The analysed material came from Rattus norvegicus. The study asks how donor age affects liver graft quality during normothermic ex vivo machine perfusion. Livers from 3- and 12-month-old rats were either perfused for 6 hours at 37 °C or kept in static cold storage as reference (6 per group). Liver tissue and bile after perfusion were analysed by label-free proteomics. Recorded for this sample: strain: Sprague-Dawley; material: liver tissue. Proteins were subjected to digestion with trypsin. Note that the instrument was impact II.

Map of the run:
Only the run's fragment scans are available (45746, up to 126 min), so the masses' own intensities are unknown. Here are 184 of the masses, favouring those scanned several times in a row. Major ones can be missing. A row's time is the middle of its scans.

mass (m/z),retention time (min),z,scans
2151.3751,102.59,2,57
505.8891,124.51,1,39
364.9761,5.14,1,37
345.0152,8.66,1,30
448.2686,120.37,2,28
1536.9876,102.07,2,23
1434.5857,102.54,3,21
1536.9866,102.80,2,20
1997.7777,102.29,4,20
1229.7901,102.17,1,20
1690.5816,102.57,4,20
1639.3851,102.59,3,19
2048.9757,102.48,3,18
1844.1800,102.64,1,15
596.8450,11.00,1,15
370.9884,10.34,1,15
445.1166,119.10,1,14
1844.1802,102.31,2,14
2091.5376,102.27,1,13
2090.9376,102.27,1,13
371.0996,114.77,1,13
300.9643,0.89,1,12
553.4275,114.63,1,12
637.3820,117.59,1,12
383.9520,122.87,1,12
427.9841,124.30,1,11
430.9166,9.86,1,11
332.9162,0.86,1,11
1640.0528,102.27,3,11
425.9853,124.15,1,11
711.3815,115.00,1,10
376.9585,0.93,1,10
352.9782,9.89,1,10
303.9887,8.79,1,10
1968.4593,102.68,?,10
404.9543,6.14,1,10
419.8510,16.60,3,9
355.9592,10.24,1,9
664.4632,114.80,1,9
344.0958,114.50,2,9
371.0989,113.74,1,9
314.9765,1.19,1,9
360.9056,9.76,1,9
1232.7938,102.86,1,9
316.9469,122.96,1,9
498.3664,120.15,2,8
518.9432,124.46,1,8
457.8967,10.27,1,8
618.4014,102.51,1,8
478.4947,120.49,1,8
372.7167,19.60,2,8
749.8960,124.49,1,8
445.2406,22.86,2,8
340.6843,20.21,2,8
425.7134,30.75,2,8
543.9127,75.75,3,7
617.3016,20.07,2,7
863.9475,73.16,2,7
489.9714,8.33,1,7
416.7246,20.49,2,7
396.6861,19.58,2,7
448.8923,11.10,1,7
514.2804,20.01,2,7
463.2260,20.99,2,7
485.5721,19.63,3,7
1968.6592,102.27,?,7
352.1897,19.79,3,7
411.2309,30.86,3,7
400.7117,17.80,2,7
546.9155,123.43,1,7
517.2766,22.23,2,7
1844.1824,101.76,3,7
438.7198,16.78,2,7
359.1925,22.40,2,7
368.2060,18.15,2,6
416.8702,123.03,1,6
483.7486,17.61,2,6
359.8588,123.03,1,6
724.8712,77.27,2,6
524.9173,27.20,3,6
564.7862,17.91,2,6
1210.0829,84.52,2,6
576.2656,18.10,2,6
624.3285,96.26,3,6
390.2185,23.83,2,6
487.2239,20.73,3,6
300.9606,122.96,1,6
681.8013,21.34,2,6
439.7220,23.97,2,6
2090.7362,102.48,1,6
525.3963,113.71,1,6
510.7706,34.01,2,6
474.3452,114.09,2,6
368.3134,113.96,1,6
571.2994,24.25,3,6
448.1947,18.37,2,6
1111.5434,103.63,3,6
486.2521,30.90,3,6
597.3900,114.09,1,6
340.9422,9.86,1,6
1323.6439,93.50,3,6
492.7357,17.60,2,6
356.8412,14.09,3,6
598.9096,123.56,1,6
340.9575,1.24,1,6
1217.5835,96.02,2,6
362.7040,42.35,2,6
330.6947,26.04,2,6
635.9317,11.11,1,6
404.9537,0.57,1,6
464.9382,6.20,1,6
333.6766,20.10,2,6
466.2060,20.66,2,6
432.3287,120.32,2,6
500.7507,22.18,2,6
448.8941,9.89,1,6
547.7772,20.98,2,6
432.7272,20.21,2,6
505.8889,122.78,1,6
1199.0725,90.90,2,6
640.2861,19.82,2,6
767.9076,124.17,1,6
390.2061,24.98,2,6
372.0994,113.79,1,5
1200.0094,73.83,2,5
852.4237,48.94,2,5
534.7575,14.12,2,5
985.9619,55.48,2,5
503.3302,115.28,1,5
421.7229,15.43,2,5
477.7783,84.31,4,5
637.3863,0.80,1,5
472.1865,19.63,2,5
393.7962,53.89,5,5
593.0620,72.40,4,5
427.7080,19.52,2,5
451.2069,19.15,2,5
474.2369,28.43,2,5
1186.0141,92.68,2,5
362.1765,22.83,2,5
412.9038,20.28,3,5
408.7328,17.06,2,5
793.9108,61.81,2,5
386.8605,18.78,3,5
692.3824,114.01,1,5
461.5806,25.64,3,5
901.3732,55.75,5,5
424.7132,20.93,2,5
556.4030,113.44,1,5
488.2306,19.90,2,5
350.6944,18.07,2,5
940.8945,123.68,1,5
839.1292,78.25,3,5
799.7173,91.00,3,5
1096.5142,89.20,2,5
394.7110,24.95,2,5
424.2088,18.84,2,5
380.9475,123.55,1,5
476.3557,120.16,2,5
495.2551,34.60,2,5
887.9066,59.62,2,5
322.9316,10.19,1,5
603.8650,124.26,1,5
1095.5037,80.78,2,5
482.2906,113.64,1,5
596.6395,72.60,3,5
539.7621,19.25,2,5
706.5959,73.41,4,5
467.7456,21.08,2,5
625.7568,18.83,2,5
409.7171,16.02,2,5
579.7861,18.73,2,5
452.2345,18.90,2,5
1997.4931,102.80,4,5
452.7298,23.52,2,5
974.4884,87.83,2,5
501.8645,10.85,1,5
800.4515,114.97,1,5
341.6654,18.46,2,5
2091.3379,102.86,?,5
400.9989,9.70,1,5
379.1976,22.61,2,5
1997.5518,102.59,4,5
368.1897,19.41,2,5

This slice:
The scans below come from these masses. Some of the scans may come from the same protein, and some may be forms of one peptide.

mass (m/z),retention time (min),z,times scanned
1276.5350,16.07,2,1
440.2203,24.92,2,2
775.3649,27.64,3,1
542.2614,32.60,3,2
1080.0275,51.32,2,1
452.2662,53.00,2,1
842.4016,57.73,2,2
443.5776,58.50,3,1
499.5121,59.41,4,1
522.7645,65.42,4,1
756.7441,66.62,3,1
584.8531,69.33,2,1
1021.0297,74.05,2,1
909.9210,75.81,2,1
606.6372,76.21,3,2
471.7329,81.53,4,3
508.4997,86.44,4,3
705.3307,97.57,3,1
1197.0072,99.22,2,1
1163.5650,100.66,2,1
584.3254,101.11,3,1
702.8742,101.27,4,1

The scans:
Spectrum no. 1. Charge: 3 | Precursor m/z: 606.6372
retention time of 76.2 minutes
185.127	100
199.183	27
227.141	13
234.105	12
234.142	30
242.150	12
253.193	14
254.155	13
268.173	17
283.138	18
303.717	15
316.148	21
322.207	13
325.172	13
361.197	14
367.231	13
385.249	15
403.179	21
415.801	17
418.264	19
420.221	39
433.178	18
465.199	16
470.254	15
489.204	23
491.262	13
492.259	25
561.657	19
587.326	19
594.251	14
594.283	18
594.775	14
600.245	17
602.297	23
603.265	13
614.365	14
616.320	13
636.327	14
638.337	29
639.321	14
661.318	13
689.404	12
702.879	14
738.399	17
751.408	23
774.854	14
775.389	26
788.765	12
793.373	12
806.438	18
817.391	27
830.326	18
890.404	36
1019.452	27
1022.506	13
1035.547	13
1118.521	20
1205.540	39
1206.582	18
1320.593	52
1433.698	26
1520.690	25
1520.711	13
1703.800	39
Best hit: IALSIDSVEDHFAWSK
Confidence: 0.99
From: Peroxiredoxin-6 (Prdx6, O35244)
Peak annotations:
185.127  b2
234.142  y2
316.148  internal SID
367.231  b4-H2O
385.249  b4
403.179  internal SIDS
420.221  y3
491.262  y4
594.283  y10-H2O++
594.775  y10-NH3++
638.337  y5
775.389  y6
817.391  y14++
890.404  y7
1019.452  y8
1118.521  y9
1205.540  y10
1320.593  y11
1433.698  y12
1520.711  y13

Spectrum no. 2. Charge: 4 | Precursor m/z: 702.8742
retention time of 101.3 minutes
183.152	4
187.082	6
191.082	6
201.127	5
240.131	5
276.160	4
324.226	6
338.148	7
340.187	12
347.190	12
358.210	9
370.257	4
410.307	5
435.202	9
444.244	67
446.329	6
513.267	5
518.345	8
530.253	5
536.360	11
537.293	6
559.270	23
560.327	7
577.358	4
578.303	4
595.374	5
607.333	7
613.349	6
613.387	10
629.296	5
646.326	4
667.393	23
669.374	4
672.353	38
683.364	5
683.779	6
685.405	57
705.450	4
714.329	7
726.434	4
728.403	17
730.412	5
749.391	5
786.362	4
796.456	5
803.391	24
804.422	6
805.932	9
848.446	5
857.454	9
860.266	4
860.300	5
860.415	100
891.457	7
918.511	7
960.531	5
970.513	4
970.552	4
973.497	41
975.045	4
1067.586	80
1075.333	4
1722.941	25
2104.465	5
Best hit: LPFPIIDDKDRDLAILLGMLDPAEK
Confidence: 0.90
From: Peroxiredoxin-6 (Prdx6, O35244)
Peak annotations:
183.152  a2
324.226  internal PII
347.190  y3
358.210  b3
444.244  y4
537.293  b14+++
559.270  y5
669.374  b18+++
672.353  y6
786.362  y7-NH3
796.456  b7
803.391  y7
860.415  y8
918.511  b16++
973.497  y9
975.045  b17++
1722.941  b15

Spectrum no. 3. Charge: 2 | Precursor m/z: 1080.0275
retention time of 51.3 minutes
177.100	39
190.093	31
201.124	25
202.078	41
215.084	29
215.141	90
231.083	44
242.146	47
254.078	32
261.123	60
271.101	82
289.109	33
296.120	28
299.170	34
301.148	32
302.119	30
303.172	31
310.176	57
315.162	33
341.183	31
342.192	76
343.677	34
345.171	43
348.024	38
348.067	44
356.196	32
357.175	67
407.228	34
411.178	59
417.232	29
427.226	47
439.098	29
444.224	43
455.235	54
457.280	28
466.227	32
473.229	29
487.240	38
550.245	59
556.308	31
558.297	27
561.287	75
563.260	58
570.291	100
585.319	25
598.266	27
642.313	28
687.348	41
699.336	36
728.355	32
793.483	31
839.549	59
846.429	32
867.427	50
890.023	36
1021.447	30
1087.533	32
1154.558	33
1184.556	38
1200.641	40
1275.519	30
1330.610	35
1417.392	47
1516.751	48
Best hit: SNSIAAVSVQATGTQSSYPYK
Confidence: 0.90
From: Ribokinase (Rbks, A6HA35)
Peak annotations:
261.123  a3
271.101  b3-H2O
289.109  b3
310.176  y2
407.228  y3
473.229  b5
570.291  y4
1184.556  y11-H2O
1330.610  y12
1516.751  y14

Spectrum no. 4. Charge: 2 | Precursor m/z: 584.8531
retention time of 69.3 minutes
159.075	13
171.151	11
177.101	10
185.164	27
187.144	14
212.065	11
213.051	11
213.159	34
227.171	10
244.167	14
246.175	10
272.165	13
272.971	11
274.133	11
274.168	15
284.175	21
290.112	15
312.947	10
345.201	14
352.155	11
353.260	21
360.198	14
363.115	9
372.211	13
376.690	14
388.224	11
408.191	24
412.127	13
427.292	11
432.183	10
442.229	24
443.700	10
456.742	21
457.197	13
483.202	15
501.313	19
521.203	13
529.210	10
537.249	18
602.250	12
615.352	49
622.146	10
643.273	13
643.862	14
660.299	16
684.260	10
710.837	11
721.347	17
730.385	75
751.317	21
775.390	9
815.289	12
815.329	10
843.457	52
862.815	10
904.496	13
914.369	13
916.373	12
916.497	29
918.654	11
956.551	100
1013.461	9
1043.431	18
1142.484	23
Best hit: LVLLDNLNVR
Confidence: 0.99
From: Dolichyl-diphosphooligosaccharide--protein glycosyltransferase 48 kDa subunit (Ddost, Q641Y0)
Peak annotations:
185.164  a2
213.159  b2
388.224  y3
501.313  y4
615.352  y5
730.385  y6
843.457  y7
956.551  y8

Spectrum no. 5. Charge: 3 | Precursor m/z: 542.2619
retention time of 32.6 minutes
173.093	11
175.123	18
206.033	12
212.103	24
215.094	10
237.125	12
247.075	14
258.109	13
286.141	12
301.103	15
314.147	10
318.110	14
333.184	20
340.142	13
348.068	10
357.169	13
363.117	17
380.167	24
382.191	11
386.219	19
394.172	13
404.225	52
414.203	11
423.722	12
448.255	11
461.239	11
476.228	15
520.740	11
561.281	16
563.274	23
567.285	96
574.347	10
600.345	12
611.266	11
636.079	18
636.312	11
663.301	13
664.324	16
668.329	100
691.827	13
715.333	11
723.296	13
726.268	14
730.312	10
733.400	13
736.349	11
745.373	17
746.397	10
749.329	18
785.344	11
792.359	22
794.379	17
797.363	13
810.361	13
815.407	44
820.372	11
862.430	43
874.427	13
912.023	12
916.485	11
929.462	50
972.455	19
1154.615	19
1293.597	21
Best hit: QNHISTEFTYQTR
Confidence: 0.99
From: Ribokinase (Rbks, A6HA35)
Peak annotations:
380.167  b3
386.219  y3-H2O
404.225  y3
476.228  b4-NH3
520.740  b9-H2O++
567.285  y4
611.266  b10++
668.329  y5
691.827  y11++
792.359  b7-H2O
810.361  b7
815.407  y6

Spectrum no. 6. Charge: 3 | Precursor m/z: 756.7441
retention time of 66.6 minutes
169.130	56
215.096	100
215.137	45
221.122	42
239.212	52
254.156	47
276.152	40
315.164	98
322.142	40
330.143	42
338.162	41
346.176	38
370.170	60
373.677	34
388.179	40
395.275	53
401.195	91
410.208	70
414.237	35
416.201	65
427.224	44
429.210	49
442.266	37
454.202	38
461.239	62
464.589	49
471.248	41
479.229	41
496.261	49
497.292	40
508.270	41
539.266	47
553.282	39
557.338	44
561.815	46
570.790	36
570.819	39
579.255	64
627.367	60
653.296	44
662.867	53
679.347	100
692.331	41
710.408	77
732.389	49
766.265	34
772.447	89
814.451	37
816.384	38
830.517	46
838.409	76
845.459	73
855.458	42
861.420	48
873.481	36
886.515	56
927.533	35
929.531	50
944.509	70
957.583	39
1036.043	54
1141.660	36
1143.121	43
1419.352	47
Best hit: VVDSLQLTASNPVATPVDWKK
Confidence: 0.90
From: Peroxiredoxin-6 (Prdx6, O35244)
Peak annotations:
401.195  b4
561.815  y10-H2O++
570.819  y10++
772.447  y6
855.458  y7-H2O
873.481  y7
927.533  b9
944.509  y8

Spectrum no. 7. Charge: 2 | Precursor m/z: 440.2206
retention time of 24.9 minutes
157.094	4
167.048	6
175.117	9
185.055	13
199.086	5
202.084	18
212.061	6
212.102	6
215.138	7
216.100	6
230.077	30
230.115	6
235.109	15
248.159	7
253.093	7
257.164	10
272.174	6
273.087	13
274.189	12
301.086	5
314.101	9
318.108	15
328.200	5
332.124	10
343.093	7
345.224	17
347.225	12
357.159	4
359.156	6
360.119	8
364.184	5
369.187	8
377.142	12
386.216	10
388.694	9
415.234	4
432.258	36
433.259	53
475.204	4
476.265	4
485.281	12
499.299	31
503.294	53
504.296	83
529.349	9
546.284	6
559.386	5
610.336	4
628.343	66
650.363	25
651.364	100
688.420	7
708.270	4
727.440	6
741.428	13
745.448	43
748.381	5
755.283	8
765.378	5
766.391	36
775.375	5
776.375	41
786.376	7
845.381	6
Best hit: NDFASAVR
Confidence: 0.99
From: Cytochrome c oxidase subunit 5A, mitochondrial (Cox5a, P11240)
Peak annotations:
175.117  y1
202.084  a2
212.102  internal ASA-H2O
230.077  b2
230.115  internal ASA
257.164  y2-NH3
274.189  y2
328.200  y3-NH3
345.224  y3
360.119  b3-NH3
377.142  b3
415.234  y4-NH3
432.258  y4
485.281  y5-H2O
503.294  y5
650.363  y6
765.378  y7

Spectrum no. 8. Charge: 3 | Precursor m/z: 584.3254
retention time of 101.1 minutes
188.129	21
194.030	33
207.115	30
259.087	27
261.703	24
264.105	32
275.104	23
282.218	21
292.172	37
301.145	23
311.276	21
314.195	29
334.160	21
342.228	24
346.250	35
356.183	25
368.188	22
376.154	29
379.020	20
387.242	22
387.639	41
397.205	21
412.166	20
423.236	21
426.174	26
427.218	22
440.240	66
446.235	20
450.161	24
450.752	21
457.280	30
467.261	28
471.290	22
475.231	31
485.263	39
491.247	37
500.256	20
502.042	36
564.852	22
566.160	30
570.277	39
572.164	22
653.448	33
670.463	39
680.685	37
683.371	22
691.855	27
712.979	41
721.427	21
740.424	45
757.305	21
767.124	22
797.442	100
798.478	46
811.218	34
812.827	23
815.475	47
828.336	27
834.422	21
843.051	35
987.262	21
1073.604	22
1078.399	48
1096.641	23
Best hit: SALNVLQDLGLFGLYK
Confidence: 0.60
From: Electrogenic aspartate/glutamate antiporter SLC25A12, mitochondrial (Slc25a12, F1LX07), if the peptide is right
Peak annotations:
368.188  b4-H2O
457.280  a5
467.261  b5-H2O
485.263  b5
740.424  y6
797.442  y7

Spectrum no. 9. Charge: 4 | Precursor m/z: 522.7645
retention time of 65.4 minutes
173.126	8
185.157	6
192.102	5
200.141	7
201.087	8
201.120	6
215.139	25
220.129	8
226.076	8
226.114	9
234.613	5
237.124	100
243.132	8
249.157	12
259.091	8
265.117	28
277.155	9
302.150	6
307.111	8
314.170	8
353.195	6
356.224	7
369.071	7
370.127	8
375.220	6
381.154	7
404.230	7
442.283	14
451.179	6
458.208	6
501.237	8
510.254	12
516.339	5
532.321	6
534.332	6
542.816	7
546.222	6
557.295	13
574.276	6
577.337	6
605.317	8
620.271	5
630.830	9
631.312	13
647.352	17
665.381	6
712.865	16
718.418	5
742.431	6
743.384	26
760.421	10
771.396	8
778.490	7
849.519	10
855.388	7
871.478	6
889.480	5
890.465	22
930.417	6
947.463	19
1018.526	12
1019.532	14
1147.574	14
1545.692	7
Best hit: EALSRWEEKTGQKPSDAR
Confidence: 0.90
From: Dynein axonemal light chain 1 (Dnal1, A0A096MJZ0)
Peak annotations:
201.087  b2
314.170  b3
501.237  b8++
557.295  b5
743.384  b6
855.388  b7-NH3

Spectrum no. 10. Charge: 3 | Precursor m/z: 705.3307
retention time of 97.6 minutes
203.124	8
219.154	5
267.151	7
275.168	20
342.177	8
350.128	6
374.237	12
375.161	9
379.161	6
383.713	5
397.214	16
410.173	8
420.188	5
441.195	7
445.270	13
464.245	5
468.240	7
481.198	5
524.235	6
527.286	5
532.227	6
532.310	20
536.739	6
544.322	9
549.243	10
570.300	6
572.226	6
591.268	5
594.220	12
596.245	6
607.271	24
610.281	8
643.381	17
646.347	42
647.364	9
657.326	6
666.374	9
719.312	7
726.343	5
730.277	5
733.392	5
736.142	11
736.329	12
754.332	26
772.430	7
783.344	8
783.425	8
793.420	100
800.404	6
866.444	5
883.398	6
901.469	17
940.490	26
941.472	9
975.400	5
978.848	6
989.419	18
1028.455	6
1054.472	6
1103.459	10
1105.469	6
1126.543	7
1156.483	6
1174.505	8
Best hit: FSGSLDFFSDAFFNSAVQK
Confidence: 0.99
From: Dolichyl-diphosphooligosaccharide--protein glycosyltransferase 48 kDa subunit (Ddost, Q641Y0)
Peak annotations:
275.168  y2
374.237  y3
379.161  b4
397.214  y7++
420.188  internal FNSA
445.270  y4
532.310  y5
607.271  b6
646.347  y6
726.343  a7
736.329  b7-H2O
754.332  b7
793.420  y7
883.398  b8-H2O
940.490  y8
1103.459  b10
1126.543  y10
1156.483  b11-H2O
1174.505  b11

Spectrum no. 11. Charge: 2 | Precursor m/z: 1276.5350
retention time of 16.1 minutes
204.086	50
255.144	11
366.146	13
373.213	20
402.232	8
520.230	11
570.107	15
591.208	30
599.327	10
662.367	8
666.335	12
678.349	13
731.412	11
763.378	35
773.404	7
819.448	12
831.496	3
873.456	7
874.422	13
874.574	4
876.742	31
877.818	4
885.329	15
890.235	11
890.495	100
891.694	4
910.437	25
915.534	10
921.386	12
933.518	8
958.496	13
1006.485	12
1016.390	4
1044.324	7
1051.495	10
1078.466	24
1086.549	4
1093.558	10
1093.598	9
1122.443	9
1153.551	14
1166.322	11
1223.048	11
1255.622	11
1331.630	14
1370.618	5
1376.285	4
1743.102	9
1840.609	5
Best hit: unidentified

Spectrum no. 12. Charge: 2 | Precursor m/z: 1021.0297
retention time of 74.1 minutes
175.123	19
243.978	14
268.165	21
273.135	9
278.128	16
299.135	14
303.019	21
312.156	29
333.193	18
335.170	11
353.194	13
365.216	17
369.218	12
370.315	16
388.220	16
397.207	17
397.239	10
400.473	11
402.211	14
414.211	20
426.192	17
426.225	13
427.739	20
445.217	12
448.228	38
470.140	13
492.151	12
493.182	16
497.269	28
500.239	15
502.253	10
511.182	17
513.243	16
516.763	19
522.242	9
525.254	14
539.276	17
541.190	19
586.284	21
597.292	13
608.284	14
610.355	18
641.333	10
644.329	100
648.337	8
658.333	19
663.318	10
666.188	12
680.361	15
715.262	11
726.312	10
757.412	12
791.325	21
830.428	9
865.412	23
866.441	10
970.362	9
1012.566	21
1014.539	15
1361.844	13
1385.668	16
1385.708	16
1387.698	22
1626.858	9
Best hit: VDSLQLTASNPVATPVDWK
Confidence: 0.70
From: Peroxiredoxin-6 (Prdx6, O35244), if the peptide is right
Peak annotations:
268.165  internal PVA
299.135  internal SNP
312.156  internal PVD
333.193  y2
397.207  b4-H2O
448.228  y3
757.412  b7
1012.566  y9
1385.708  y13
1626.858  y15

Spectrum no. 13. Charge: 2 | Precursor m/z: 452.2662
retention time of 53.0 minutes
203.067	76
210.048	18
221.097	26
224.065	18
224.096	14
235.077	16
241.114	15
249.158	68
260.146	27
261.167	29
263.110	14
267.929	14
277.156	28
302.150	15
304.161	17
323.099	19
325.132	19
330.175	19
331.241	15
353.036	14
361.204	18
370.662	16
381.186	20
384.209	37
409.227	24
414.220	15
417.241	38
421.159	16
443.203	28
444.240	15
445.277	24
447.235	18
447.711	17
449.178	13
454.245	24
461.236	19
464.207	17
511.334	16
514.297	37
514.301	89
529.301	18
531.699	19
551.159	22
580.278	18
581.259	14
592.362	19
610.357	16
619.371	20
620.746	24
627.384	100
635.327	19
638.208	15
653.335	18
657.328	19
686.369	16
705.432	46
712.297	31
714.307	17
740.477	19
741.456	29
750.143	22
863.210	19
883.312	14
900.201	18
Best hit: no confident match

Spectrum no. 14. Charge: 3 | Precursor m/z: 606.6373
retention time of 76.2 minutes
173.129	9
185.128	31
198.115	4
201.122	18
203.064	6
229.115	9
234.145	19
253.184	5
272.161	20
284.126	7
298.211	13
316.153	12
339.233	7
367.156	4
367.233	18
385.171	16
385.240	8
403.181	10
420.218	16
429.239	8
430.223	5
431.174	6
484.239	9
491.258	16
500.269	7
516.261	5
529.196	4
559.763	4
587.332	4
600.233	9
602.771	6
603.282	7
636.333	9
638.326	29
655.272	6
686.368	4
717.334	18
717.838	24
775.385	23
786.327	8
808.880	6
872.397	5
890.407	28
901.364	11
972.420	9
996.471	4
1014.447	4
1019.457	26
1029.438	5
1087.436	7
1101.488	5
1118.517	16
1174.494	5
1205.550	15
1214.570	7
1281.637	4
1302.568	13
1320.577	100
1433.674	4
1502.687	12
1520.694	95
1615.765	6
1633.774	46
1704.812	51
The same precursor as scan 1 and at about the same time. Shared peaks include scan 1's y6, y7, y8, y9, y10, y11, y12 and y13.
Best hit: IALSIDSVEDHFAWSK
Confidence: 0.99
From: Peroxiredoxin-6 (Prdx6, O35244)
Peak annotations:
173.129  internal LS-CO
185.128  b2
201.122  internal LS
203.064  internal DS
229.115  internal ID
234.145  y2
272.161  internal ALS
298.211  b3
367.233  b4-H2O
385.240  b4
403.181  internal SIDS
420.218  y3
431.174  internal DSVE
491.258  y4
559.763  y9++
603.282  y10++
638.326  y5
717.334  y12++
717.838  y12++ iso1
775.385  y6
808.880  y14-NH3++
872.397  y7-H2O
890.407  y7
1019.457  y8
1101.488  y9-NH3
1118.517  y9
1205.550  y10
1302.568  y11-H2O
1320.577  y11
1433.674  y12
1502.687  y13-H2O
1520.694  y13
1615.765  y14-H2O
1633.774  y14
1704.812  y15

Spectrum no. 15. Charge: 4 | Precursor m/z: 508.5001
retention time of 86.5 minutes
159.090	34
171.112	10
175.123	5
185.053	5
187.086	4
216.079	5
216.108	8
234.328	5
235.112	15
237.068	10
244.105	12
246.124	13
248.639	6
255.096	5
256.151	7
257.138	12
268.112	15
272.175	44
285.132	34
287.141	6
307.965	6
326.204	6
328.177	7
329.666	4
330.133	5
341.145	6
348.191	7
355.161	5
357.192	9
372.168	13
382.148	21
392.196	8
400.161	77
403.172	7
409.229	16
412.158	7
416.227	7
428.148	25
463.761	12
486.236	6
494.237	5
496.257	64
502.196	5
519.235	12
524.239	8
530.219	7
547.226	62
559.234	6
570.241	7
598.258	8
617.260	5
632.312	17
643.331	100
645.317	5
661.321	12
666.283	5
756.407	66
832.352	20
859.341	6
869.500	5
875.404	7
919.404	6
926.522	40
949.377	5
Best hit: FHDFLGDSWGILFSHPR
Confidence: 0.99
From: Peroxiredoxin-6 (Prdx6, O35244)
Peak annotations:
159.090  imm(W)
171.112  internal LG
248.639  y4++
257.138  a2
272.175  y2
285.132  b2
348.191  internal LFS
357.192  internal WGI
372.168  a3
382.148  b3-H2O
400.161  b3
409.229  y3
463.761  y8++
496.257  y4
519.235  a4
547.226  b4
643.331  y5
756.407  y6
832.352  b7
869.500  y7
919.404  b8
926.522  y8

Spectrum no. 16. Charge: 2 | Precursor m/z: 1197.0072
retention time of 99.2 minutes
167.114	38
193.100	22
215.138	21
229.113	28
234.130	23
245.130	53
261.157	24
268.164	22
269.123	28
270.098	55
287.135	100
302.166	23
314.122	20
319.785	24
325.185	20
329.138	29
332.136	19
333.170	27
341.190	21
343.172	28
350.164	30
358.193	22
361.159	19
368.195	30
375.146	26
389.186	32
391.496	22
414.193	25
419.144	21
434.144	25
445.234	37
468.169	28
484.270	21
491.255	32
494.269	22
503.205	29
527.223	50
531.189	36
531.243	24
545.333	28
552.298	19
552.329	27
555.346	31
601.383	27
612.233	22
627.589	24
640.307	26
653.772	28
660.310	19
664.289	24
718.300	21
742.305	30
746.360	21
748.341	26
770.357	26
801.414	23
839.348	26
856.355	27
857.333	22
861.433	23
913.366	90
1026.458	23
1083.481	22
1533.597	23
Best hit: TGQTDPFLGMMMGLGGGMDFDSK
Confidence: 0.90
From: NAD-dependent protein deacetylase sirtuin-2 (Sirt2, Q5RJQ4)
Peak annotations:
269.123  b3-H2O
287.135  b3
503.205  b5
664.289  y13-H2O++
742.305  y6
856.355  y8
913.366  y9
1026.458  y10
1083.481  y11
1533.597  y15

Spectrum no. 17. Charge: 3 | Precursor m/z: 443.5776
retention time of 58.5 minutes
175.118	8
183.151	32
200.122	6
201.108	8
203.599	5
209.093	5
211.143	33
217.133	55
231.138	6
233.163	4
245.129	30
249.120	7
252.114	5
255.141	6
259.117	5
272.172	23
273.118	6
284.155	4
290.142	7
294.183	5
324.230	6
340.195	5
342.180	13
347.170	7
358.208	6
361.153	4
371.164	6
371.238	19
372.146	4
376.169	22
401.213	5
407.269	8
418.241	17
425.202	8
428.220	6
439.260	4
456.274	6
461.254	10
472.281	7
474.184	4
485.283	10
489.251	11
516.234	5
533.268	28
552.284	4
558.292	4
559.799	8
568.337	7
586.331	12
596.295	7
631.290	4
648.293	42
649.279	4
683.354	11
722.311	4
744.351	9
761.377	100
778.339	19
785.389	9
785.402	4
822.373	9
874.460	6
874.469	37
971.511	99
Best hit: LPFPIIDDKDR
Confidence: 0.99
From: Peroxiredoxin-6 (Prdx6, O35244)
Peak annotations:
175.118  y1
183.151  a2
201.108  y3-NH3++
211.143  b2
217.133  internal PF-CO
245.129  internal PF
273.118  y2-NH3
290.142  y2
342.180  internal PFP
358.208  b3
401.213  y3-NH3
418.241  y3
474.184  internal DDKD
516.234  y4-NH3
533.268  y4
559.799  y9++
648.293  y5
744.351  y6-NH3
761.377  y6
874.460  y7
971.511  y8

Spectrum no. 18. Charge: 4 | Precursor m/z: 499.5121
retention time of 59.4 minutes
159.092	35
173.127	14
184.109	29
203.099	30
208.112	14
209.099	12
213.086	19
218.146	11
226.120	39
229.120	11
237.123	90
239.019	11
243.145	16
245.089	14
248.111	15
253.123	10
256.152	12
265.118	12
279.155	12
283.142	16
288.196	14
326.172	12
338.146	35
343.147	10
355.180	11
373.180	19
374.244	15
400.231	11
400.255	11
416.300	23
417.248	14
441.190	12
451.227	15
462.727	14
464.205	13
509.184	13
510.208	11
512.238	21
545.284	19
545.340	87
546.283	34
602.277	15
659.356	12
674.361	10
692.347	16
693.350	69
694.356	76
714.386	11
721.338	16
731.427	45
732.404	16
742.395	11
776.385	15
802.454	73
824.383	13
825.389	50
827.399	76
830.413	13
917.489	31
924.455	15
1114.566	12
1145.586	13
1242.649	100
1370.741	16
Best hit: VTYFNKPDIDAWELRK
Confidence: 0.99
From: Cytochrome c oxidase subunit 5A, mitochondrial (Cox5a, P11240)
Peak annotations:
159.092  imm(W)
173.127  a2
326.172  internal PDI
416.300  y3
512.238  internal PDIDA
545.340  y4
714.386  y5-NH3
731.427  y5
802.454  y6
917.489  y7
1145.586  y9
1242.649  y10
1370.741  y11

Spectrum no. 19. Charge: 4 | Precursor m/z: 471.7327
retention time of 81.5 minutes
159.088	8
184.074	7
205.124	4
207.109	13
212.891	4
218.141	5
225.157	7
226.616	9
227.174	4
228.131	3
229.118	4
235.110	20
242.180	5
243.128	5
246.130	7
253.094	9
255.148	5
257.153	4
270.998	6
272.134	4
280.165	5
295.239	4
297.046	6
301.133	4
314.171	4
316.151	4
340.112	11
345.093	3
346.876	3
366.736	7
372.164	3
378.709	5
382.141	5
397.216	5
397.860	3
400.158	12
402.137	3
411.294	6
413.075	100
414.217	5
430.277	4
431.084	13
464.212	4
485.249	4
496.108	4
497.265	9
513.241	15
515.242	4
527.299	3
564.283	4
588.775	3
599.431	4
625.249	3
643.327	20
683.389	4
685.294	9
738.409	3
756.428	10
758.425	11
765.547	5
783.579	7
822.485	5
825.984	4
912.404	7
Relative to scan 15, this peptide measures about 147.07 Da lighter. The peaks in common include that scan's y5. Moved by the same mass: that scan's b3 to 253.094 (b2 here), b4 to 400.158 (b3 here), b7 to 685.294 (b6 here).
Best hit: HDFLGDSWGILFSHPR
Confidence: 0.50
From: Peroxiredoxin-6 (Prdx6, O35244), if the peptide is right
Peak annotations:
253.094  b2
255.148  y2-NH3
372.164  a3
378.709  y6++
400.158  b3
485.249  a4
513.241  b4
643.327  y5
685.294  b6
738.409  y6-H2O
756.428  y6

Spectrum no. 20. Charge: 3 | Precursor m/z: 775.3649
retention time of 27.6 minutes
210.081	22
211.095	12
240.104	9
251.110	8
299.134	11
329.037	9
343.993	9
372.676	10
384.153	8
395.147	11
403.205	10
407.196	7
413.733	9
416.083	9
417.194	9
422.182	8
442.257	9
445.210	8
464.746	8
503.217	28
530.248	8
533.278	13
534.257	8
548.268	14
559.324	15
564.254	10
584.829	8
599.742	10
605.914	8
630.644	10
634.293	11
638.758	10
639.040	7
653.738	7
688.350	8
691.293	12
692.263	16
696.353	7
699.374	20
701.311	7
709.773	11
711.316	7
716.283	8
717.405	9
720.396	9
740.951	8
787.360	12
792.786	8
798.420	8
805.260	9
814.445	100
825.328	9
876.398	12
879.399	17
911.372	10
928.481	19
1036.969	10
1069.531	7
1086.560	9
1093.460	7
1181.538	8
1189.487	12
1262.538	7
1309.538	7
Best hit: EHANIDAQSGSQASNPSATVSPR
Confidence: 0.60
From: NAD-dependent protein deacetylase sirtuin-2 (Sirt2, Q5RJQ4), if the peptide is right
Peak annotations:
299.134  internal SNP
464.746  y9++
503.217  b10-H2O++
559.324  y5
699.374  y7-H2O
814.445  y8
879.399  b8
928.481  y9
1069.531  y11-NH3
1086.560  y11
1093.460  b11-NH3

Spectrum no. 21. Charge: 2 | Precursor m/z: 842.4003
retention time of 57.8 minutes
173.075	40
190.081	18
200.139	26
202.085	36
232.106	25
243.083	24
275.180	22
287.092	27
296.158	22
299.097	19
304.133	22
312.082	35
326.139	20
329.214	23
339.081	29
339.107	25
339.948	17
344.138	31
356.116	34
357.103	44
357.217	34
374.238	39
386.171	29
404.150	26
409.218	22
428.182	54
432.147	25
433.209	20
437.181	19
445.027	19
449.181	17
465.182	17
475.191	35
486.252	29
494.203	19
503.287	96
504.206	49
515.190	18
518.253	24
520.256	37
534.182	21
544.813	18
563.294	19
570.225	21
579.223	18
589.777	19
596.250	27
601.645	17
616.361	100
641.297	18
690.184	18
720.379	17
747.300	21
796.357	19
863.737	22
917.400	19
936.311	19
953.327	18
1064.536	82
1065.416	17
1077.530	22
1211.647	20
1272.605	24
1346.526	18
Best hit: VGNDSFGNNYIENLK
Confidence: 0.90
From: Ribokinase (Rbks, A6HA35)
Peak annotations:
357.217  y3-NH3
374.238  y3
386.171  b4
449.181  internal GNNY
486.252  y4-NH3
503.287  y4
616.361  y5
641.297  y11-NH3++
1064.536  y9

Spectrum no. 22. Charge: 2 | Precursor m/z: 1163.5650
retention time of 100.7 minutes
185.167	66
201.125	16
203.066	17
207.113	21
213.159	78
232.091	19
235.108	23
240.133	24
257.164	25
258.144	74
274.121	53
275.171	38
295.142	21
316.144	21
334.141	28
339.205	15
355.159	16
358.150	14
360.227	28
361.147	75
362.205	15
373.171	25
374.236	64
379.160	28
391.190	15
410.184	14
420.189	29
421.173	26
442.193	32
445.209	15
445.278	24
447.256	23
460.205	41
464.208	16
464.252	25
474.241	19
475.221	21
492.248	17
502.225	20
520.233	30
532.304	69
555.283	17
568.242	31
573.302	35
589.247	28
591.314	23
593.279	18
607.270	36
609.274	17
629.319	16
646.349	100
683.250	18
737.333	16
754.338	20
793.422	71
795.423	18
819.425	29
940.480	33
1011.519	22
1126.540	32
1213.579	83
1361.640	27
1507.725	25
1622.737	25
Against scan 10, the neutral mass is about 212.15 Da heavier. Recurring here: that scan's y2, y3, y4, y5, y6, y7, y8 and y10. Moved by the same mass: that scan's b4 to 591.314 (b6 here), b6 to 819.425 (b8 here).
Best hit: VIFSGSLDFFSDAFFNSAVQK
Confidence: 0.99
From: Dolichyl-diphosphooligosaccharide--protein glycosyltransferase 48 kDa subunit (Ddost, Q641Y0)
Peak annotations:
185.167  a2
203.066  internal SD
207.113  internal FS-CO
213.159  b2
232.091  internal SGS
235.108  internal FS
258.144  y2-NH3
275.171  y2
295.142  internal FF
334.141  internal DAF
360.227  b3
373.171  internal GSLD
374.236  y3
379.160  internal FSGS
420.189  internal FNSA
421.173  internal FSDA
445.278  y4
447.256  b4
532.304  y5
573.302  b6-H2O
591.314  b6
629.319  y6-NH3
646.349  y6
793.422  y7
819.425  b8
940.480  y8
1011.519  y9
1126.540  y10
1213.579  y11
1507.725  y13
1622.737  y14

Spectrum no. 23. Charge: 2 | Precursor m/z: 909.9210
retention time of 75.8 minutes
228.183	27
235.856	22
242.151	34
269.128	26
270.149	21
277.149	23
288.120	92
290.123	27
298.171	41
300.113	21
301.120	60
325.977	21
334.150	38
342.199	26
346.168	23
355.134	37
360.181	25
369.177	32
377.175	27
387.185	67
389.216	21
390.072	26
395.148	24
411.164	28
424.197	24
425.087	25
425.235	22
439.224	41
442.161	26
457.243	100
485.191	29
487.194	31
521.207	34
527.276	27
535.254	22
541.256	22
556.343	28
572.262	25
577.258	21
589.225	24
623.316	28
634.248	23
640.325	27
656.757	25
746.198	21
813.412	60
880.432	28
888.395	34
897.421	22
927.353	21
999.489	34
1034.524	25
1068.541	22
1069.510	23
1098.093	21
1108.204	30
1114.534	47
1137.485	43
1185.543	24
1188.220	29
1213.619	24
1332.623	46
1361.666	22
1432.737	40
Best hit: DGQWFADWQEVPQGR
Confidence: 0.90
From: tRNA (cytosine(34)-C(5))-methyltransferase (Nsun2, D4A3S8)
Peak annotations:
301.120  b3
457.243  y4
487.194  b4
634.248  b5
813.412  y7
999.489  y8
1114.534  y9
1185.543  y10
1332.623  y11

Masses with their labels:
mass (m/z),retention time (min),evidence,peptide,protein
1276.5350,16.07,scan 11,no label,-
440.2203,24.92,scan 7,NDFASAVR,Cox5a
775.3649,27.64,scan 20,EHANIDAQSGSQASNPSATVSPR (uncertain),"Sirt2, if the peptide is right"
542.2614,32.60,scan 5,QNHISTEFTYQTR,Rbks
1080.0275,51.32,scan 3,SNSIAAVSVQATGTQSSYPYK,Rbks
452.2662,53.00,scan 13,no label,-
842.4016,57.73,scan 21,VGNDSFGNNYIENLK,Rbks
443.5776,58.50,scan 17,LPFPIIDDKDR,Prdx6
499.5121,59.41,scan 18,VTYFNKPDIDAWELRK,Cox5a
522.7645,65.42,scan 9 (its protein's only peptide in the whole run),EALSRWEEKTGQKPSDAR,Dnal1 (rests on one peptide)
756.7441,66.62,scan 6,VVDSLQLTASNPVATPVDWKK,Prdx6
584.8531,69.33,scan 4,LVLLDNLNVR,Ddost
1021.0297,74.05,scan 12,VDSLQLTASNPVATPVDWK (uncertain),"Prdx6, if the peptide is right"
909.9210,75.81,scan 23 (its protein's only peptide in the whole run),DGQWFADWQEVPQGR,Nsun2 (rests on one peptide)
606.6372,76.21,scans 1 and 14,IALSIDSVEDHFAWSK,Prdx6
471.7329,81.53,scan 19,HDFLGDSWGILFSHPR (uncertain),"Prdx6, if the peptide is right"
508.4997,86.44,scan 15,FHDFLGDSWGILFSHPR,Prdx6
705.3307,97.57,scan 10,FSGSLDFFSDAFFNSAVQK,Ddost
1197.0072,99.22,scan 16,TGQTDPFLGMMMGLGGGMDFDSK,Sirt2
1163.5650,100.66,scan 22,VIFSGSLDFFSDAFFNSAVQK,Ddost
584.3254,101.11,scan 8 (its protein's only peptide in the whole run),SALNVLQDLGLFGLYK (uncertain),"Slc25a12, if the peptide is right (rests on one peptide)"
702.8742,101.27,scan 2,LPFPIIDDKDRDLAILLGMLDPAEK,Prdx6

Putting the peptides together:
- Scans 1, 2, 6, 14, 15 and 17: 5 peptides of Peroxiredoxin-6 (Prdx6, O35244). These scans cover residues 25-41, 69-84, 98-122 and 163-183 of its 224 residues. Scans 12 and 19 may belong here too.
- Scans 3, 5 and 21: 3 peptides of Ribokinase (Rbks, A6HA35). These scans cover residues 76-103 and 295-315 of its 323 residues.
- Scans 4, 10 and 22: 3 peptides of Dolichyl-diphosphooligosaccharide--protein glycosyltransferase 48 kDa subunit (Ddost, Q641Y0). These scans cover residues 33-42 and 240-260 of its 441 residues.
- Scans 7 and 18: 2 peptides of Cytochrome c oxidase subunit 5A, mitochondrial (Cox5a, P11240). These scans cover residues 53-68 and 96-103 of its 146 residues.